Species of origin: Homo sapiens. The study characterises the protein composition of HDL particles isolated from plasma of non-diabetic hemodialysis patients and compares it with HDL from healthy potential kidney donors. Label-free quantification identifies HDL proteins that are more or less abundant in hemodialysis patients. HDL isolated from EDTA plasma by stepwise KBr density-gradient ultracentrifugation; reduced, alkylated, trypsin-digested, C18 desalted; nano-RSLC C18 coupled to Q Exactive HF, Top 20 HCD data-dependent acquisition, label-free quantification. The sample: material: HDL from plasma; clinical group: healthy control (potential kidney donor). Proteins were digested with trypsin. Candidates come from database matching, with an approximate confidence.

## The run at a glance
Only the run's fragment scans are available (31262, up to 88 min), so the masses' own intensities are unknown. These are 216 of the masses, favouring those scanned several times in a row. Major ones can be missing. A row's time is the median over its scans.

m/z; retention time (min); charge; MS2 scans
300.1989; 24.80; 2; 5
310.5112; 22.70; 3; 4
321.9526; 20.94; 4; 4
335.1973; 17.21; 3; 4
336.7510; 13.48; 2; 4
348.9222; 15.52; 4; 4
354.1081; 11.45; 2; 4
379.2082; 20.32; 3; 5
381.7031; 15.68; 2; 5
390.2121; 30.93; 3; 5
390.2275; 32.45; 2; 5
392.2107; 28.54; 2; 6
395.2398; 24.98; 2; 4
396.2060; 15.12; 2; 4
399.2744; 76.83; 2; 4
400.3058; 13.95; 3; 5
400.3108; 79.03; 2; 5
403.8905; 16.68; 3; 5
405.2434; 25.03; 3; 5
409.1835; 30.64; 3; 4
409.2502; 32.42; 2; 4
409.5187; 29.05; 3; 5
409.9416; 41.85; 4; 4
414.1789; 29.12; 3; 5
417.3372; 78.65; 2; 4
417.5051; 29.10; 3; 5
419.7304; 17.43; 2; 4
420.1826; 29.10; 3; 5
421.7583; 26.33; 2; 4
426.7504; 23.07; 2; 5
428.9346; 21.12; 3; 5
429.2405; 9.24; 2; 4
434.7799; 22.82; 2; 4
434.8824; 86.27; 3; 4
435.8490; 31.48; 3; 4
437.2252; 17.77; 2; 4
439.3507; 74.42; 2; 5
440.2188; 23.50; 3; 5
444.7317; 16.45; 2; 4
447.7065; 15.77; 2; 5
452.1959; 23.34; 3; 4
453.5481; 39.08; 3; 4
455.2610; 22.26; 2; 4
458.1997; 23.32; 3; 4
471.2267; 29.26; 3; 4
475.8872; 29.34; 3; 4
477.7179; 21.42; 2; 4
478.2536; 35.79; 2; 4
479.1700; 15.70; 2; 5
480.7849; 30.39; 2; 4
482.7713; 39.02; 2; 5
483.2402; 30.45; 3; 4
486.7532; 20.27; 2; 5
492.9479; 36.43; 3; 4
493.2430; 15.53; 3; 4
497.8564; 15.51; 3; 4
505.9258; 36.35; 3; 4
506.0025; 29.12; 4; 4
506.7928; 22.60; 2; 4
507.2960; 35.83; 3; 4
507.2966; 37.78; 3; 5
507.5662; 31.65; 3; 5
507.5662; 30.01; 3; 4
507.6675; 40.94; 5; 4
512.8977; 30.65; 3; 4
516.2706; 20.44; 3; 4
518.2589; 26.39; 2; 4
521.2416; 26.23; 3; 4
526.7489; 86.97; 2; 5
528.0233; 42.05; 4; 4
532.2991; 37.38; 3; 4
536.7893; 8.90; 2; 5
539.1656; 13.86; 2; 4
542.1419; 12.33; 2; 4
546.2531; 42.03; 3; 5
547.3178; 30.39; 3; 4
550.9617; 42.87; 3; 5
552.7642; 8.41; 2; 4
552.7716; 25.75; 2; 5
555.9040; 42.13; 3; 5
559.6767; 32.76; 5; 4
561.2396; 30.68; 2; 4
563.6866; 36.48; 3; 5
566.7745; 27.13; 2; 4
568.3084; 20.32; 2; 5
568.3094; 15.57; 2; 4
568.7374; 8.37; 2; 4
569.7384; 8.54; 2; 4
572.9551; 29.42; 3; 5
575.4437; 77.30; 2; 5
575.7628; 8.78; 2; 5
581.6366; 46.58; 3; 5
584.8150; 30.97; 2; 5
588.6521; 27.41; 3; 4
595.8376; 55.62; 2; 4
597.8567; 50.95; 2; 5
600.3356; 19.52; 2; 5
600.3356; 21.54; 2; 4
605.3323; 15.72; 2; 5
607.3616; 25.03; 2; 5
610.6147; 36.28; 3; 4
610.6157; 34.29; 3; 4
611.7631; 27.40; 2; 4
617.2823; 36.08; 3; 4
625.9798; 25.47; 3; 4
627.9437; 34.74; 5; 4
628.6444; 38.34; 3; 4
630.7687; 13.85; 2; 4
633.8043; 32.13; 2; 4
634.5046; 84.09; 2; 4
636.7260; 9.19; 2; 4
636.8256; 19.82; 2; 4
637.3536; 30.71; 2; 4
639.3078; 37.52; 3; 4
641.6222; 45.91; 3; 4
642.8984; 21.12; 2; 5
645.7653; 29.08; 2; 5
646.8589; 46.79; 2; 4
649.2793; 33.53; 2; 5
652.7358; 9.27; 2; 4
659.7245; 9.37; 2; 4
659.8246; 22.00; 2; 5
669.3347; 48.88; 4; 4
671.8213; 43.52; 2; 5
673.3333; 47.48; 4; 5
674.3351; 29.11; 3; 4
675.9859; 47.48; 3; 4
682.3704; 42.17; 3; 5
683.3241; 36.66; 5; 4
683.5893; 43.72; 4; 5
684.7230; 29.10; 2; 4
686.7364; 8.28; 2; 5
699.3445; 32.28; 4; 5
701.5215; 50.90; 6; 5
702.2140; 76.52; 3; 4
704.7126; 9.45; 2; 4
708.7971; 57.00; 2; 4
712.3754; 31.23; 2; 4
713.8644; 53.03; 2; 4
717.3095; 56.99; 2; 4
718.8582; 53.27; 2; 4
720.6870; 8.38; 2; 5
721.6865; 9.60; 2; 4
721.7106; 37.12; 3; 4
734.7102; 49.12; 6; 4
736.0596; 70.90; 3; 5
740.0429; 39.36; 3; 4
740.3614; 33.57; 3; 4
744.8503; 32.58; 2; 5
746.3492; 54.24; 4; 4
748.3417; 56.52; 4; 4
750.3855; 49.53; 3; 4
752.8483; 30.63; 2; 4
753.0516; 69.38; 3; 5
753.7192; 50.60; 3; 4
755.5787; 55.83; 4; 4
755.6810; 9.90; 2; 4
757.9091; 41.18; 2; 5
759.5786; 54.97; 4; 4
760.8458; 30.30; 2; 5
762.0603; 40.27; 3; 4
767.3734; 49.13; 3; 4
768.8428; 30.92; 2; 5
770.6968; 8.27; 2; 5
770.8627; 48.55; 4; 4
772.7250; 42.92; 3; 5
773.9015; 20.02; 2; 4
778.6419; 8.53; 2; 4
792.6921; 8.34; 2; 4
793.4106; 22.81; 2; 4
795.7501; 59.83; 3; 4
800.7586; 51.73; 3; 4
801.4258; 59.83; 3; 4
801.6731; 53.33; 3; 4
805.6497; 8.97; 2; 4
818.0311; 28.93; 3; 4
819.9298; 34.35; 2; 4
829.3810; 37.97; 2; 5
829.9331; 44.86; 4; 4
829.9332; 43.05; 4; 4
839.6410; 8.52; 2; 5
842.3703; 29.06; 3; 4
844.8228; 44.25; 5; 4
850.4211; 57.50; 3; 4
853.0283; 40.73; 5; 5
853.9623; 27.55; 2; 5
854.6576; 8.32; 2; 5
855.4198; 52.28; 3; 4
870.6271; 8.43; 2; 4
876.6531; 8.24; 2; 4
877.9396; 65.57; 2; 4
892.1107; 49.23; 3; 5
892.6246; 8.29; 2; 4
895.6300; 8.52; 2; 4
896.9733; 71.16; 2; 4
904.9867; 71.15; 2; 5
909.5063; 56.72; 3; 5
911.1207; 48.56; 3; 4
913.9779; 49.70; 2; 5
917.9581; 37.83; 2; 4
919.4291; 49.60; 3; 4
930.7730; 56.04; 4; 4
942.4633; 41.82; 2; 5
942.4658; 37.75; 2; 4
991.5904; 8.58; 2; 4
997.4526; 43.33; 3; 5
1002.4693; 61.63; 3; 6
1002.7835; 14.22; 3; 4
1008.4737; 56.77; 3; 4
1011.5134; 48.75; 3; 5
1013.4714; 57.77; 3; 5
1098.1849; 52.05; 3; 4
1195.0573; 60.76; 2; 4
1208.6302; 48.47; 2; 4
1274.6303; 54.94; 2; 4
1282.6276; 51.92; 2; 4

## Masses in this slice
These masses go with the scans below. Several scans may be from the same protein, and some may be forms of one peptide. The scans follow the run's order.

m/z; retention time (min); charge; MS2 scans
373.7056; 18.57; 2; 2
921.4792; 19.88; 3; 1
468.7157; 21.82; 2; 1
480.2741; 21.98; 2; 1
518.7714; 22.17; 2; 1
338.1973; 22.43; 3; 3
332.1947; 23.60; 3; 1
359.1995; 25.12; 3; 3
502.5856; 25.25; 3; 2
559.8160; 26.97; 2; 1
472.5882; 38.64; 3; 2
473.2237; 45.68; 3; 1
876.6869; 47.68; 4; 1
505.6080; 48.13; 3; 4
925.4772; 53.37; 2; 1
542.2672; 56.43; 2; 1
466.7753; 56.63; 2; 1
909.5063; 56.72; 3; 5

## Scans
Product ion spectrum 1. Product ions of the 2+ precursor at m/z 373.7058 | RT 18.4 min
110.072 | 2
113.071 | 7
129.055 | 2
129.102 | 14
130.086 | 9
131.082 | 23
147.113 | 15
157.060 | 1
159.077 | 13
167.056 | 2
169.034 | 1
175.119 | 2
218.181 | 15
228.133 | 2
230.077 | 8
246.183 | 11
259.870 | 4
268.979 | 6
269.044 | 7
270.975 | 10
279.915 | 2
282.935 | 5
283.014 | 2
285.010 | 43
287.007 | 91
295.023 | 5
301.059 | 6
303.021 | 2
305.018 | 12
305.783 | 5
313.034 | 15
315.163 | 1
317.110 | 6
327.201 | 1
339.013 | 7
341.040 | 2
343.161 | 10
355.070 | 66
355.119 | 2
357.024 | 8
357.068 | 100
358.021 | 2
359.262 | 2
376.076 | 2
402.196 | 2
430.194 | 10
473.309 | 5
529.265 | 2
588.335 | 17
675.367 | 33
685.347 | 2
Rank 1: ASDNLVK, 99%
Protein: Talin-1 (TLN1, Q9Y490)
Peaks accounted for: 129.102 -> y1-18, 130.086 -> y1-17, 131.082 -> a2, 147.113 -> y1, 159.077 -> b2, 246.183 -> y2, 317.110 -> SDN internal, 327.201 -> NLV internal, 343.161 -> DNL internal, 359.262 -> y3, 430.194 -> SDNL internal, 473.309 -> y4, 588.335 -> y5, 675.367 -> y6

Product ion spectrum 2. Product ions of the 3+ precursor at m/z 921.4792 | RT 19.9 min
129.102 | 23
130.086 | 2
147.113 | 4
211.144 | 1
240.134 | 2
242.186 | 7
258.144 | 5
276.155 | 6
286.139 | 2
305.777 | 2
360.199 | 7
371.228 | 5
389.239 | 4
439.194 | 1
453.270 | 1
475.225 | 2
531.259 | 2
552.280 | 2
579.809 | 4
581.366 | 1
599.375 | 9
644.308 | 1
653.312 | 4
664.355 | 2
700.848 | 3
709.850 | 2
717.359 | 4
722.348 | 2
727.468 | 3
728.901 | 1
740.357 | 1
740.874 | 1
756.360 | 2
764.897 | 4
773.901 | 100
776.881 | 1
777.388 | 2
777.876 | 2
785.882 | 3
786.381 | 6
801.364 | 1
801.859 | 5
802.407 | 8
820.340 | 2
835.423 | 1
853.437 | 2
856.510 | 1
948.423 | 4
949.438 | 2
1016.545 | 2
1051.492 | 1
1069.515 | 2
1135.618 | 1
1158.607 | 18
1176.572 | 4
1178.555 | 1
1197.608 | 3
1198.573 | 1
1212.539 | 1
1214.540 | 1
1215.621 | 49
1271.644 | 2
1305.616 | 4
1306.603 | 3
Rank 1: unidentified

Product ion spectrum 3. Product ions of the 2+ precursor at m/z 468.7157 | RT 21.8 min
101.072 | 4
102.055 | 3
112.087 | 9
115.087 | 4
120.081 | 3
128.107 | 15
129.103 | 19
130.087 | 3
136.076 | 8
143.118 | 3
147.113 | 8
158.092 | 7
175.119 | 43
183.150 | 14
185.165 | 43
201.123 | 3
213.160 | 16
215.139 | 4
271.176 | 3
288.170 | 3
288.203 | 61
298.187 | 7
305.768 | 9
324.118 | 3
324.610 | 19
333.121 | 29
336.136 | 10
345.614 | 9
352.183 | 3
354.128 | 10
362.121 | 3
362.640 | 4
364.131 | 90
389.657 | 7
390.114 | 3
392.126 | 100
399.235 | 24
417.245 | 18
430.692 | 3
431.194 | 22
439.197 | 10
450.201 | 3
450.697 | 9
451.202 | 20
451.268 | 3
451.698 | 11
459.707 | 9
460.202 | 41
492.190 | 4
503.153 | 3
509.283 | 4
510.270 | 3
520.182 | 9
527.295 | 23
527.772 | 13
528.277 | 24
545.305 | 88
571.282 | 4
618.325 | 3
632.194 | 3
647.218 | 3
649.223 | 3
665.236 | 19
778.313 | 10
Rank 1: EMMEQIR, 80%
Protein: Unconventional myosin-IXa (MYO9A, B2RTY4), if the peptide is right
Peaks accounted for: 101.072 -> immonium Q, 102.055 -> a1, 112.087 -> immonium R-17, 158.092 -> y1-17, 175.119 -> y1, 271.176 -> y2-17, 288.203 -> y2, 399.235 -> y3-17, 460.202 -> precursor-17^2+, 527.295 -> y4-18, 528.277 -> y4-17, 545.305 -> y4

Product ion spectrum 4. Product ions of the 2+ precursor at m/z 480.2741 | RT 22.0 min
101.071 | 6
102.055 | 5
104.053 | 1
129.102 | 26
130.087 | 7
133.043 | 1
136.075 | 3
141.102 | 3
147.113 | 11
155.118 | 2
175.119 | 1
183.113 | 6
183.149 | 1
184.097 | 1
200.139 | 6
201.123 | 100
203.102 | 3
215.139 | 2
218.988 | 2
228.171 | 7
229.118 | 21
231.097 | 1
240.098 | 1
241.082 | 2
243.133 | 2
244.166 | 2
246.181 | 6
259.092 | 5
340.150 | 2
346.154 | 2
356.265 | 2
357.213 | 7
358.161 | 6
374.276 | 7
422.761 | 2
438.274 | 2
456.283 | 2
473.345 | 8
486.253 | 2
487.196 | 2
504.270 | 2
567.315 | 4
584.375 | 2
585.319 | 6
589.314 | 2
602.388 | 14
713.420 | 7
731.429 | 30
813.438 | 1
Rank 1: DLEEVVKK, 90% / DLEEVKVK, 10%
Two adjacent residues could be the other way round.
Protein: Putative uncharacterized protein MYH16 (MYH16, Q9H6N6)
Peaks accounted for (best match): 102.055 -> immonium E, 129.102 -> y1-18, 130.087 -> y1-17, 147.113 -> y1, 201.123 -> a2, 215.139 -> LE-28 internal, 228.171 -> VK internal, 229.118 -> b2, 231.097 -> EE-28 internal, 241.082 -> EE-18 internal, 243.133 -> LE internal, 259.092 -> EE internal, 340.150 -> b3-18, 356.265 -> y3-18, 357.213 -> y6-18^2+, 358.161 -> b3, 374.276 -> y3, 422.761 -> y7^2+, 456.283 -> EVVK internal, 473.345 -> y4, 584.375 -> y5-18, 602.388 -> y5, 713.420 -> y6-18, 731.429 -> y6, 813.438 -> b7

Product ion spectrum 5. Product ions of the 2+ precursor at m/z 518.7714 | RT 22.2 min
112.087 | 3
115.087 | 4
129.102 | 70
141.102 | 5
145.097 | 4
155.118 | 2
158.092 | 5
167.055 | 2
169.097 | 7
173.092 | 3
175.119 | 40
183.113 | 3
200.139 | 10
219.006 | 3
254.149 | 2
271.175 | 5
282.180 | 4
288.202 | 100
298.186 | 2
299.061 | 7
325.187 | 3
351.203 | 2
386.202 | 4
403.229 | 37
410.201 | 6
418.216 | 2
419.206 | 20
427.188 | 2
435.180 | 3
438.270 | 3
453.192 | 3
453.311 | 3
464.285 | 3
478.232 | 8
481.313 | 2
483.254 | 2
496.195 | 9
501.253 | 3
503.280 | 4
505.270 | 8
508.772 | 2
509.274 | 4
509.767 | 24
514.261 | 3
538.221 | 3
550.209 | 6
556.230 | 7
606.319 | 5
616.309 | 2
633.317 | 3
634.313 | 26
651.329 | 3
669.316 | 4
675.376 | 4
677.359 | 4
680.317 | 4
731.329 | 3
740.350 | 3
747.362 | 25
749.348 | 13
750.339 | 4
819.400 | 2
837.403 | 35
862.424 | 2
Rank 1: AKPALEDLR plus an aluminium ion in place of three protons (+23.958 Da), site not determined, 90%
Protein: Apolipoprotein A-I (APOA1, P02647)
Peaks accounted for: 112.087 -> immonium R-17, 141.102 -> PA-28 internal, 158.092 -> y1-17, 169.097 -> PA internal, 175.119 -> y1, 183.113 -> b2-17, 200.139 -> b2, 271.175 -> y2-17, 282.180 -> PAL internal, 288.202 -> y2, 351.203 -> b4-17, 386.202 -> y3-17, 403.229 -> y3, 410.201 -> y7-18^2+, 419.206 -> y7^2+, 435.180 -> PALE(al) internal, 464.285 -> b5-17, 481.313 -> b5, 483.254 -> y8^2+, 509.767 -> precursor-18^2+, 538.221 -> y4-18, 550.209 -> PALE(al)D internal, 556.230 -> y4, 606.319 -> a6, 616.309 -> b6-18, 634.313 -> b6, 669.316 -> y5, 731.329 -> b7-18, 740.350 -> y6, 749.348 -> b7, 819.400 -> y7-18, 837.403 -> y7, 862.424 -> b8

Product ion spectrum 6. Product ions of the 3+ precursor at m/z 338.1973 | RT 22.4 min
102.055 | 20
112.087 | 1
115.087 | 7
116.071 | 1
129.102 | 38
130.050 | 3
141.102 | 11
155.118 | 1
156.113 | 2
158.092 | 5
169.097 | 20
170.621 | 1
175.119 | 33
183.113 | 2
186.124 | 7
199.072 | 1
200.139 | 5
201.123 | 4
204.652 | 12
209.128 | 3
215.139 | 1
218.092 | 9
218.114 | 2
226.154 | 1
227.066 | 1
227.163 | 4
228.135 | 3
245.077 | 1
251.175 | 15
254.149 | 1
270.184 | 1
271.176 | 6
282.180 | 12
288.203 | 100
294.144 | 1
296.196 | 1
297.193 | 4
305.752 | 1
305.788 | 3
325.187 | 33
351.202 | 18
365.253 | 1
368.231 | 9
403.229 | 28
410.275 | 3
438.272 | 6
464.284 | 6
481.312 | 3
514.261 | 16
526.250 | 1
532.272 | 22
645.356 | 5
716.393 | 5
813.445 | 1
Against scan 5, this peptide measures about 23.96 Da lighter. Recurring here: that scan's b2, b5, y1, y2 and y3. Moved by the same mass: that scan's y4 to 532.272, y5 to 645.356, y6 to 716.393, y7 to 813.445.
Rank 1: AKPALEDLR, 98%
Protein: Apolipoprotein A-I (APOA1, P02647)
Peaks accounted for: 102.055 -> immonium E, 112.087 -> immonium R-17, 141.102 -> PA-28 internal, 158.092 -> y1-17, 169.097 -> PA internal, 175.119 -> y1, 183.113 -> b2-17, 200.139 -> b2, 226.154 -> KP internal, 227.066 -> ED-18 internal, 245.077 -> ED internal, 271.176 -> y2-17, 282.180 -> PAL internal, 288.203 -> y2, 297.193 -> b3, 351.202 -> b4-17, 368.231 -> b4, 403.229 -> y3, 410.275 -> KPAL internal, 464.284 -> b5-17, 481.312 -> b5, 514.261 -> y4-18, 526.250 -> PALED internal, 532.272 -> y4, 645.356 -> y5, 716.393 -> y6, 813.445 -> y7

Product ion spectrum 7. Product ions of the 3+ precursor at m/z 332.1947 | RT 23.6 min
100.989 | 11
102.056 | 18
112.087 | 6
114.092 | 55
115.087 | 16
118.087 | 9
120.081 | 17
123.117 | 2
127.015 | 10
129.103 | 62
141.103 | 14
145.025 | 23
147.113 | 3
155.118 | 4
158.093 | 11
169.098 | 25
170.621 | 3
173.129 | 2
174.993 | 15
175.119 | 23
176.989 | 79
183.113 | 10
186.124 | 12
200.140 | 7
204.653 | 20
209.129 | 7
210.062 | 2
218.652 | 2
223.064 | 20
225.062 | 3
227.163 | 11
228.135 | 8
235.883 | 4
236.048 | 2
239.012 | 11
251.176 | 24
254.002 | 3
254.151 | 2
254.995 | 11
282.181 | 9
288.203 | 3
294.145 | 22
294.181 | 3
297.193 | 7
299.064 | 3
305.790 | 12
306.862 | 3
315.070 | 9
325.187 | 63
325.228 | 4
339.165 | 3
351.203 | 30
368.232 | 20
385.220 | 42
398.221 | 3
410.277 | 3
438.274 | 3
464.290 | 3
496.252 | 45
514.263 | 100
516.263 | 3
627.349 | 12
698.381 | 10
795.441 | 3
Relative to scan 6, this peptide measures about 18.01 Da lighter. Recurring here: scan 6's b2, b3, b4, y1 and y2. Moved by the same mass: scan 6's y3 to 385.220, y4 to 514.263, y5 to 627.349, y6 to 698.381, y7 to 795.441.
Rank 1: AKPALED(-h2o)LR, 90%
Protein: Apolipoprotein A-I (APOA1, P02647)
Peaks accounted for: 102.056 -> immonium E, 112.087 -> immonium R-17, 158.093 -> y1-17, 175.119 -> y1, 183.113 -> b2-17, 200.140 -> b2, 282.181 -> PAL internal, 288.203 -> y2, 297.193 -> b3, 351.203 -> b4-17, 368.232 -> b4, 385.220 -> y3, 398.221 -> y7^2+, 410.277 -> KPAL internal, 464.290 -> b5-17, 496.252 -> y4-18, 514.263 -> y4, 627.349 -> y5, 698.381 -> y6, 795.441 -> y7

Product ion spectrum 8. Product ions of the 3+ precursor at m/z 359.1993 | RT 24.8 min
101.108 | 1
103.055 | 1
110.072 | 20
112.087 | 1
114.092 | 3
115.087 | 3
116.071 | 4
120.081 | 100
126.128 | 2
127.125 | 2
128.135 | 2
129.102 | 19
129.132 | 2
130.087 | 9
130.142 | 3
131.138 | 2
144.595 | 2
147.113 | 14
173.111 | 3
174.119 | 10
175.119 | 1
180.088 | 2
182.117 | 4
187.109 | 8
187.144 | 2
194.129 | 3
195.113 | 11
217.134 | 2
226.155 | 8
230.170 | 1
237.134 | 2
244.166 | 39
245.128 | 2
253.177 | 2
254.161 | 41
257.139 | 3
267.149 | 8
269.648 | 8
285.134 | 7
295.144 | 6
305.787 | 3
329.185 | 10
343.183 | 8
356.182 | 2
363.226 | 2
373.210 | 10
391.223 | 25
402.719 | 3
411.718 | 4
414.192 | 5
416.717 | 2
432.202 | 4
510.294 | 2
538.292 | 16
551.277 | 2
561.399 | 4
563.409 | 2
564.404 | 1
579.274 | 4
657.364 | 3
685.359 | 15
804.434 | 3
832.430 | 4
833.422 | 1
Rank 1: RPHFFFPK, 99%
Protein: Clusterin (CLU, P10909)
Peaks accounted for: 101.108 -> immonium K, 110.072 -> immonium H, 112.087 -> immonium R-17, 120.081 -> immonium F, 129.102 -> y1-18, 130.087 -> y1-17, 147.113 -> y1, 187.109 -> b3-18^2+, 217.134 -> FP-28 internal, 226.155 -> y2-18, 237.134 -> b2-17, 244.166 -> y2, 245.128 -> FP internal, 254.161 -> b2, 257.139 -> HF-28 internal, 267.149 -> FF-28 internal, 269.648 -> b4^2+, 285.134 -> HF internal, 295.144 -> FF internal, 343.183 -> b5^2+, 363.226 -> a3, 373.210 -> b3-18, 391.223 -> b3, 411.718 -> y6^2+, 416.717 -> b6^2+, 432.202 -> HFF internal, 510.294 -> a4, 538.292 -> b4, 579.274 -> HFFF internal, 657.364 -> a5, 685.359 -> b5, 804.434 -> a6, 832.430 -> b6

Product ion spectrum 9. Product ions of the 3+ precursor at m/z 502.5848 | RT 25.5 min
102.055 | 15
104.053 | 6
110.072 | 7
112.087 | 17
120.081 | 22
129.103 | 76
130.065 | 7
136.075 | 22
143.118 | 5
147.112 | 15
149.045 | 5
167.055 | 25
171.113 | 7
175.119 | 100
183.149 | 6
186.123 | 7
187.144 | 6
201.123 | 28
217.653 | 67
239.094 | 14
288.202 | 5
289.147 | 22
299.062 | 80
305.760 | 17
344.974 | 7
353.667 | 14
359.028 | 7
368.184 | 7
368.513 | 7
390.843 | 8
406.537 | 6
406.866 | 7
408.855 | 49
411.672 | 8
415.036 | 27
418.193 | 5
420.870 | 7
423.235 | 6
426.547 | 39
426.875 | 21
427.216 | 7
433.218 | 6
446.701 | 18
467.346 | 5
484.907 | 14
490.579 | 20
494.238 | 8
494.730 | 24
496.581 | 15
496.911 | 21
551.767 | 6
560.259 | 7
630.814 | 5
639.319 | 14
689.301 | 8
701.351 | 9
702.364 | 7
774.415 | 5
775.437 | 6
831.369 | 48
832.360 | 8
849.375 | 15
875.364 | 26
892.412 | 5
Rank 1: unknown

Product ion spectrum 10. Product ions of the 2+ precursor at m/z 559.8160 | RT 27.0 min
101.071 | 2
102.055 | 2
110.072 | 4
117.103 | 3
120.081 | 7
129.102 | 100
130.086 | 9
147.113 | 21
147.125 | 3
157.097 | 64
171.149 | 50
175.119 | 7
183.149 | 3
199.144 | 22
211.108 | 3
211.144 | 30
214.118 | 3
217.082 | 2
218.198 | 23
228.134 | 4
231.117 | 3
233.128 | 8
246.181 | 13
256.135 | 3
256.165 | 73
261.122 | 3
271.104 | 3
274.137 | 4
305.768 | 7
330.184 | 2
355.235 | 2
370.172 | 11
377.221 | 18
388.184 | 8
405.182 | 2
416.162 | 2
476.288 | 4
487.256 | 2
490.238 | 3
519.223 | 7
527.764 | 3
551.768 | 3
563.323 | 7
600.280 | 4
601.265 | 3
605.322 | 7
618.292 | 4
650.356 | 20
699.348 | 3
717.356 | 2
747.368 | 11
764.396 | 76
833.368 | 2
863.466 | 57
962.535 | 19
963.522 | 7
Rank 1: GVVVNSSVMVK, 99%
Protein: Cholesteryl ester transfer protein (CETP, P11597)
Peaks accounted for: 129.102 -> a2, 130.086 -> y1-17, 147.113 -> y1, 157.097 -> b2, 171.149 -> VV-28 internal, 199.144 -> VV internal, 214.118 -> VN internal, 231.117 -> VM internal, 246.181 -> y2, 256.165 -> b3, 330.184 -> VMV internal, 355.235 -> b4, 377.221 -> y3, 388.184 -> VNSS internal, 405.182 -> SSVM internal, 476.288 -> y4, 563.323 -> y5, 650.356 -> y6, 747.368 -> y7-17, 764.396 -> y7, 863.466 -> y8, 962.535 -> y9

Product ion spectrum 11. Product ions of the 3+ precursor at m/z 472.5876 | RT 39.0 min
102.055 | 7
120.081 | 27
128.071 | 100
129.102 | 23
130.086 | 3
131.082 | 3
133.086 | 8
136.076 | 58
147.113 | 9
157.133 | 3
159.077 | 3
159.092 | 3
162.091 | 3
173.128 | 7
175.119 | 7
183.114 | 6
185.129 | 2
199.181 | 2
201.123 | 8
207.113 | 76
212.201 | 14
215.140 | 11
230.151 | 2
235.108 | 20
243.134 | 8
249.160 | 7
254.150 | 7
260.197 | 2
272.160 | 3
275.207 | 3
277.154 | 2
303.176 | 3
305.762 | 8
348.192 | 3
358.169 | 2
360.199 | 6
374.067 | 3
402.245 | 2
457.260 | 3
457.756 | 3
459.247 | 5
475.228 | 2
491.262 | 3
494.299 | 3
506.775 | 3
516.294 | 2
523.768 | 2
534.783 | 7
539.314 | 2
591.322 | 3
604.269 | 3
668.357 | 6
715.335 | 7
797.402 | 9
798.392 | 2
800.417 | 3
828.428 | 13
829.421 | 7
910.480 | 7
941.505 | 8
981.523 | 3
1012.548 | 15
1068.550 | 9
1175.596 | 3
Rank 1: SFLSALEEYTKK, 99%
Protein: Apolipoprotein A-I (APOA1, P02647)
Peaks accounted for: 102.055 -> immonium E, 120.081 -> immonium F, 129.102 -> y1-18, 130.086 -> y1-17, 131.082 -> SA-28 internal, 136.076 -> immonium Y, 147.113 -> y1, 157.133 -> AL-28 internal, 159.077 -> SA internal, 173.128 -> LS-28 internal, 183.114 -> LS-18 internal, 185.129 -> AL internal, 201.123 -> LS internal, 207.113 -> a2, 215.140 -> LE-28 internal, 230.151 -> TK internal, 235.108 -> b2, 243.134 -> LE internal, 254.150 -> LSA-18 internal, 272.160 -> LSA internal, 275.207 -> y2, 348.192 -> b3, 491.262 -> y8^2+, 534.783 -> y9^2+, 539.314 -> y4, 591.322 -> y10^2+, 668.357 -> y5, 797.402 -> y6, 910.480 -> y7, 981.523 -> y8, 1068.550 -> y9

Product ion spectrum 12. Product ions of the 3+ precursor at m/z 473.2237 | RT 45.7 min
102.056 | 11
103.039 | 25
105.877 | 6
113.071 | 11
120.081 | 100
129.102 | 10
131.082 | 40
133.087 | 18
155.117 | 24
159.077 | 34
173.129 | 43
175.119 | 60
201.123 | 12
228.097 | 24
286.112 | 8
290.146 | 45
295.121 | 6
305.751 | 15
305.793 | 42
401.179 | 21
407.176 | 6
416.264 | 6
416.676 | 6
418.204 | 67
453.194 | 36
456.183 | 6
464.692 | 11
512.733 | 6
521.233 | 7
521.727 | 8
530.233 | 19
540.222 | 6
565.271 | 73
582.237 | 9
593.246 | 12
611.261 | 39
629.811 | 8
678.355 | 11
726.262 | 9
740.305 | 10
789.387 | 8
Rank 1: ASSIIDELFQDR + an aluminium ion in place of three protons (+23.958 Da) (site open), 90%
Protein: Clusterin (CLU, P10909)
Peaks accounted for: 102.056 -> immonium E, 120.081 -> immonium F, 131.082 -> a2, 159.077 -> b2, 173.129 -> SI-28 internal, 175.119 -> y1, 201.123 -> SI internal, 228.097 -> b3-18, 290.146 -> y2, 401.179 -> y3-17, 418.204 -> y3, 453.194 -> SIID(al) internal, 464.692 -> y7-18^2+, 521.233 -> y8-18^2+, 521.727 -> y8-17^2+, 530.233 -> y8^2+, 565.271 -> y4, 593.246 -> b6-18, 611.261 -> b6, 678.355 -> y5, 740.305 -> b7, 789.387 -> y6-18

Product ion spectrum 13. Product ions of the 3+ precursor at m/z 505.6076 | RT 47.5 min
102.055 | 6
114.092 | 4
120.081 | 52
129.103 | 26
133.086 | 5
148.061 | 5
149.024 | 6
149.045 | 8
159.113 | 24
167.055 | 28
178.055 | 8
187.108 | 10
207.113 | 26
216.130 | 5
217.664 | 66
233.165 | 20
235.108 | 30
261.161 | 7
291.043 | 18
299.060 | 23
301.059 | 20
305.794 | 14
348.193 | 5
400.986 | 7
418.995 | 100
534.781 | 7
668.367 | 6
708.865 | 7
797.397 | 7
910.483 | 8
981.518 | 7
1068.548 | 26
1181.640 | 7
Relative to scan 11, this peptide measures about 99.06 Da heavier. The peaks in common include scan 11's y5, y6, y7, y8, y9 and y9^2+.
Rank 1: VSFLSALEEYTKK, 99%
Protein: Apolipoprotein A-I (APOA1, P02647)
Peaks accounted for: 102.055 -> immonium E, 120.081 -> immonium F, 129.103 -> y1-18, 159.113 -> a2, 187.108 -> b2, 261.161 -> y4-18^2+, 348.193 -> SFL internal, 534.781 -> y9^2+, 668.367 -> y5, 797.397 -> y6, 910.483 -> y7, 981.518 -> y8, 1068.548 -> y9, 1181.640 -> y10

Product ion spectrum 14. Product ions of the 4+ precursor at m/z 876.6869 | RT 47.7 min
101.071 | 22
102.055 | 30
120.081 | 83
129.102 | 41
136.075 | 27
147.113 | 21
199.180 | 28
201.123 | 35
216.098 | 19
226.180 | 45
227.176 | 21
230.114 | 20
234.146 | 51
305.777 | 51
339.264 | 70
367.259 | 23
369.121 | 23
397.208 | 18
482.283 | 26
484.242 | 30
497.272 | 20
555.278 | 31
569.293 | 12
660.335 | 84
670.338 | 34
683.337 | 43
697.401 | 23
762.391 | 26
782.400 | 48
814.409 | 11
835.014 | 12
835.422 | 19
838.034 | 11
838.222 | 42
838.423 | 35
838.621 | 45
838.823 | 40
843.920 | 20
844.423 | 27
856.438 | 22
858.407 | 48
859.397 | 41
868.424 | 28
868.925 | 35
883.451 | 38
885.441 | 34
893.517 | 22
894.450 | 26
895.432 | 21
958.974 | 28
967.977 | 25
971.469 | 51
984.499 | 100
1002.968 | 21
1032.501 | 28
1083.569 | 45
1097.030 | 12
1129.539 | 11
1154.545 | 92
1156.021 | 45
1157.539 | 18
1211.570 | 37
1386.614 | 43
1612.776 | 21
Rank 1: FLFPRPDQQHSVAYTFEEDIVTTVQASYSK, 99%
Protein: Cholesteryl ester transfer protein (CETP, P11597)
Peaks accounted for: 101.071 -> immonium Q, 102.055 -> immonium E, 120.081 -> immonium F, 129.102 -> y1-18, 136.075 -> immonium Y, 147.113 -> y1, 201.123 -> VT internal, 234.146 -> y2, 397.208 -> y3, 484.242 -> y4, 555.278 -> y5, 683.337 -> y6, 762.391 -> b13^2+, 782.400 -> y7, 843.920 -> b14^2+, 844.423 -> b14^2+ 13C, 856.438 -> b7-17, 883.451 -> y8, 885.441 -> b15-18^2+, 894.450 -> b15^2+, 958.974 -> b16-18^2+, 967.977 -> b16^2+, 984.499 -> y9, 1032.501 -> b17^2+, 1083.569 -> y10, 1097.030 -> b18^2+, 1154.545 -> b19^2+

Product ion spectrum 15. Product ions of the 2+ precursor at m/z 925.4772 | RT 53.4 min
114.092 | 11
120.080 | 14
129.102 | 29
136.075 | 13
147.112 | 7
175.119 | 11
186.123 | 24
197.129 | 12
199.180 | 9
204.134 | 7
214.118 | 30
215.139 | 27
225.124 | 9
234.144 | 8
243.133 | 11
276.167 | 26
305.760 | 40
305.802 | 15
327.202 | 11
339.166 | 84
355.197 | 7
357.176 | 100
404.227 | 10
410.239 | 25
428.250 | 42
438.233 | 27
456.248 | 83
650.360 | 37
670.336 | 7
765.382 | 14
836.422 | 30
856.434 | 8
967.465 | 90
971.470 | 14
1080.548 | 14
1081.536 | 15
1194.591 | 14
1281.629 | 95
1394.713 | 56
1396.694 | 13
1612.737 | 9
Rank 1: EINVISNIMADFVQTR, 99%
Protein: Cholesteryl ester transfer protein (CETP, P11597)
Peaks accounted for: 120.080 -> immonium F, 175.119 -> y1, 186.123 -> NV-28 internal, 214.118 -> NV internal, 215.139 -> a2, 225.124 -> b2-18, 243.133 -> b2, 276.167 -> y2, 327.202 -> INV internal, 339.166 -> b3-18, 357.176 -> b3, 404.227 -> y3, 428.250 -> a4, 438.233 -> b4-18, 456.248 -> b4, 650.360 -> y5, 765.382 -> y6, 836.422 -> y7, 967.465 -> y8, 1080.548 -> y9, 1194.591 -> y10, 1281.629 -> y11, 1394.713 -> y12

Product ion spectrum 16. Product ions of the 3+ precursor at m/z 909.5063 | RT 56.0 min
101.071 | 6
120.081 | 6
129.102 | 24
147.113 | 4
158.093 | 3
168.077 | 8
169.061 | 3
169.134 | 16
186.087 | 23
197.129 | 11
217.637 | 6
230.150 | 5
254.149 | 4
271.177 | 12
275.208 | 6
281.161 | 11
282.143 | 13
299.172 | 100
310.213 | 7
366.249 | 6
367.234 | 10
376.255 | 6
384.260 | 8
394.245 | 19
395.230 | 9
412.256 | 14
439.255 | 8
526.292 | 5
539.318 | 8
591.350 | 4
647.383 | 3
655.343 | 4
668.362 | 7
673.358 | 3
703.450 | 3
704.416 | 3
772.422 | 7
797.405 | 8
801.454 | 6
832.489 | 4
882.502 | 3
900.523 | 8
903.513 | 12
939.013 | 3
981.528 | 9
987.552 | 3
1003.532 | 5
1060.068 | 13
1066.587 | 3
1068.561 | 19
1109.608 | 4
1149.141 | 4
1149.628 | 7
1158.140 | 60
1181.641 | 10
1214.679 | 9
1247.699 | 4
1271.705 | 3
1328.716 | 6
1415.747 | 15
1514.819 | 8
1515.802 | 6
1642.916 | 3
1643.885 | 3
Relative to scan 13, the neutral mass is about 1211.70 Da heavier. The peaks in common include that scan's y5, y6, y8, y9 and y10.
Rank 1: QGLLPVLESFKVSFLSALEEYTKK, 99%
Protein: Apolipoprotein A-I (APOA1, P02647)
Peaks accounted for: 101.071 -> a1, 120.081 -> immonium F, 129.102 -> y1-18, 147.113 -> y1, 158.093 -> a2, 168.077 -> b2-18, 169.061 -> b2-17, 169.134 -> PV-28 internal, 186.087 -> b2, 197.129 -> PV internal, 230.150 -> TK internal, 271.177 -> a3, 275.208 -> y2, 281.161 -> b3-18, 282.143 -> b3-17, 299.172 -> b3, 310.213 -> LPV internal, 376.255 -> y3, 384.260 -> a4, 394.245 -> b4-18, 395.230 -> b4-17, 412.256 -> b4, 439.255 -> PVLE internal, 526.292 -> PVLES internal, 539.318 -> y4, 591.350 -> b6-17, 647.383 -> b12-18^2+, 668.362 -> y5, 673.358 -> PVLESF internal, 703.450 -> b7-18, 797.405 -> y6, 832.489 -> b8-18, 903.513 -> precursor-18^3+, 939.013 -> y16^2+, 981.528 -> y8, 1003.532 -> y17^2+, 1060.068 -> y18^2+, 1066.587 -> b10-18, 1068.561 -> y9, 1109.608 -> y19^2+, 1149.141 -> y20-18^2+, 1149.628 -> y20-17^2+, 1158.140 -> y20^2+, 1181.641 -> y10, 1214.679 -> y21^2+, 1328.716 -> y11, 1415.747 -> y12, 1514.819 -> y13, 1642.916 -> y14

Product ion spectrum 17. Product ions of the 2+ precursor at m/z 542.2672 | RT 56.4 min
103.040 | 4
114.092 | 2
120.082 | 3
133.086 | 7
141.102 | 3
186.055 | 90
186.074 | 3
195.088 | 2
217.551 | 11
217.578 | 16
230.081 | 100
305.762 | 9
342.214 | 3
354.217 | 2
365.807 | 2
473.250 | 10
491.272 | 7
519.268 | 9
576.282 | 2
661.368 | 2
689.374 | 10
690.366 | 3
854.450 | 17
Rank 1: GDGKMPPPER, 30%
Protein: Signal-induced proliferation-associated 1-like protein 1 (SIPA1L1, O43166), if the peptide is right
Peaks accounted for: 230.081 -> b3, 854.450 -> y7

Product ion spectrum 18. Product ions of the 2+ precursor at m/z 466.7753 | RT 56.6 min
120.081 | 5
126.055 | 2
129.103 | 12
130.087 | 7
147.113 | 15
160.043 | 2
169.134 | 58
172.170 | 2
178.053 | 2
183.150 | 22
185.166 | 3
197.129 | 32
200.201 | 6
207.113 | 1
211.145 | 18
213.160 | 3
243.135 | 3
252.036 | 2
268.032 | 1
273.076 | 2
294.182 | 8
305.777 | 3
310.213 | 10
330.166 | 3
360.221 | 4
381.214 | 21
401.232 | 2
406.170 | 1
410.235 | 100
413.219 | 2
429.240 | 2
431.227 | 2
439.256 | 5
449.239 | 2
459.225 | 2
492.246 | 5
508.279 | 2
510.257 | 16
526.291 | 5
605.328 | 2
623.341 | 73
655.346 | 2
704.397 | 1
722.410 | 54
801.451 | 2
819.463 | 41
Rank 1: LPVLESFK, 99%
Protein: Apolipoprotein A-I (APOA1, P02647)
Peaks accounted for: 120.081 -> immonium F, 129.103 -> y1-18, 130.087 -> y1-17, 147.113 -> y1, 169.134 -> PV-28 internal, 183.150 -> a2, 185.166 -> VL-28 internal, 197.129 -> PV internal, 211.145 -> b2, 213.160 -> VL internal, 243.135 -> LE internal, 294.182 -> y2, 310.213 -> b3, 330.166 -> LES internal, 381.214 -> y3, 401.232 -> y7-18^2+, 410.235 -> y7^2+, 439.256 -> PVLE internal, 492.246 -> y4-18, 510.257 -> y4, 526.291 -> PVLES internal, 605.328 -> y5-18, 623.341 -> y5, 704.397 -> y6-18, 722.410 -> y6, 801.451 -> y7-18, 819.463 -> y7

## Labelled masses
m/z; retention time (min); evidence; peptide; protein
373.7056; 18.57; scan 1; ASDNLVK; TLN1
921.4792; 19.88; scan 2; no label; -
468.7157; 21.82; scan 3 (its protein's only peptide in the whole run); EMMEQIR (uncertain); MYO9A, if the peptide is right (rests on one peptide)
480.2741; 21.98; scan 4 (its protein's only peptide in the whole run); DLEEVVKK; MYH16 (rests on one peptide)
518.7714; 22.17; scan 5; AKPALEDLR with an aluminium ion in place of three protons (+23.958 Da) (unlocalised); APOA1
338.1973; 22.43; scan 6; AKPALEDLR; APOA1
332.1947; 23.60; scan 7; AKPALED(-h2o)LR; APOA1
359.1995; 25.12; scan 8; RPHFFFPK; CLU
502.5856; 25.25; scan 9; no label; -
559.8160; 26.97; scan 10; GVVVNSSVMVK; CETP
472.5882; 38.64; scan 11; SFLSALEEYTKK; APOA1
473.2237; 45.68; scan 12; ASSIIDELFQDR with an aluminium ion in place of three protons (+23.958 Da); the site is not settled; CLU
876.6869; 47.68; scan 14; FLFPRPDQQHSVAYTFEEDIVTTVQASYSK; CETP
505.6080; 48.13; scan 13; VSFLSALEEYTKK; APOA1
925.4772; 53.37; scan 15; EINVISNIMADFVQTR; CETP
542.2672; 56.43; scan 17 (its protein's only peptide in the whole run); GDGKMPPPER (only a guess); SIPA1L1, if the peptide is right (rests on one peptide)
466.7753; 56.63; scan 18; LPVLESFK; APOA1
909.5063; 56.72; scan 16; QGLLPVLESFKVSFLSALEEYTKK; APOA1

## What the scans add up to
- Scans 5, 6, 7, 11, 13, 16 and 18: 5 peptides of Apolipoprotein A-I (APOA1, P02647). These scans cover residues 231-263 of its 267 residues.
- Scans 8 and 12: 2 peptides of Clusterin (CLU, P10909). These scans cover residues 183-194 and 215-222 of its 449 residues.
- Scans 10, 14 and 15: 3 peptides of Cholesteryl ester transfer protein (CETP, P11597). These scans cover residues 203-218 and 354-394 of its 493 residues.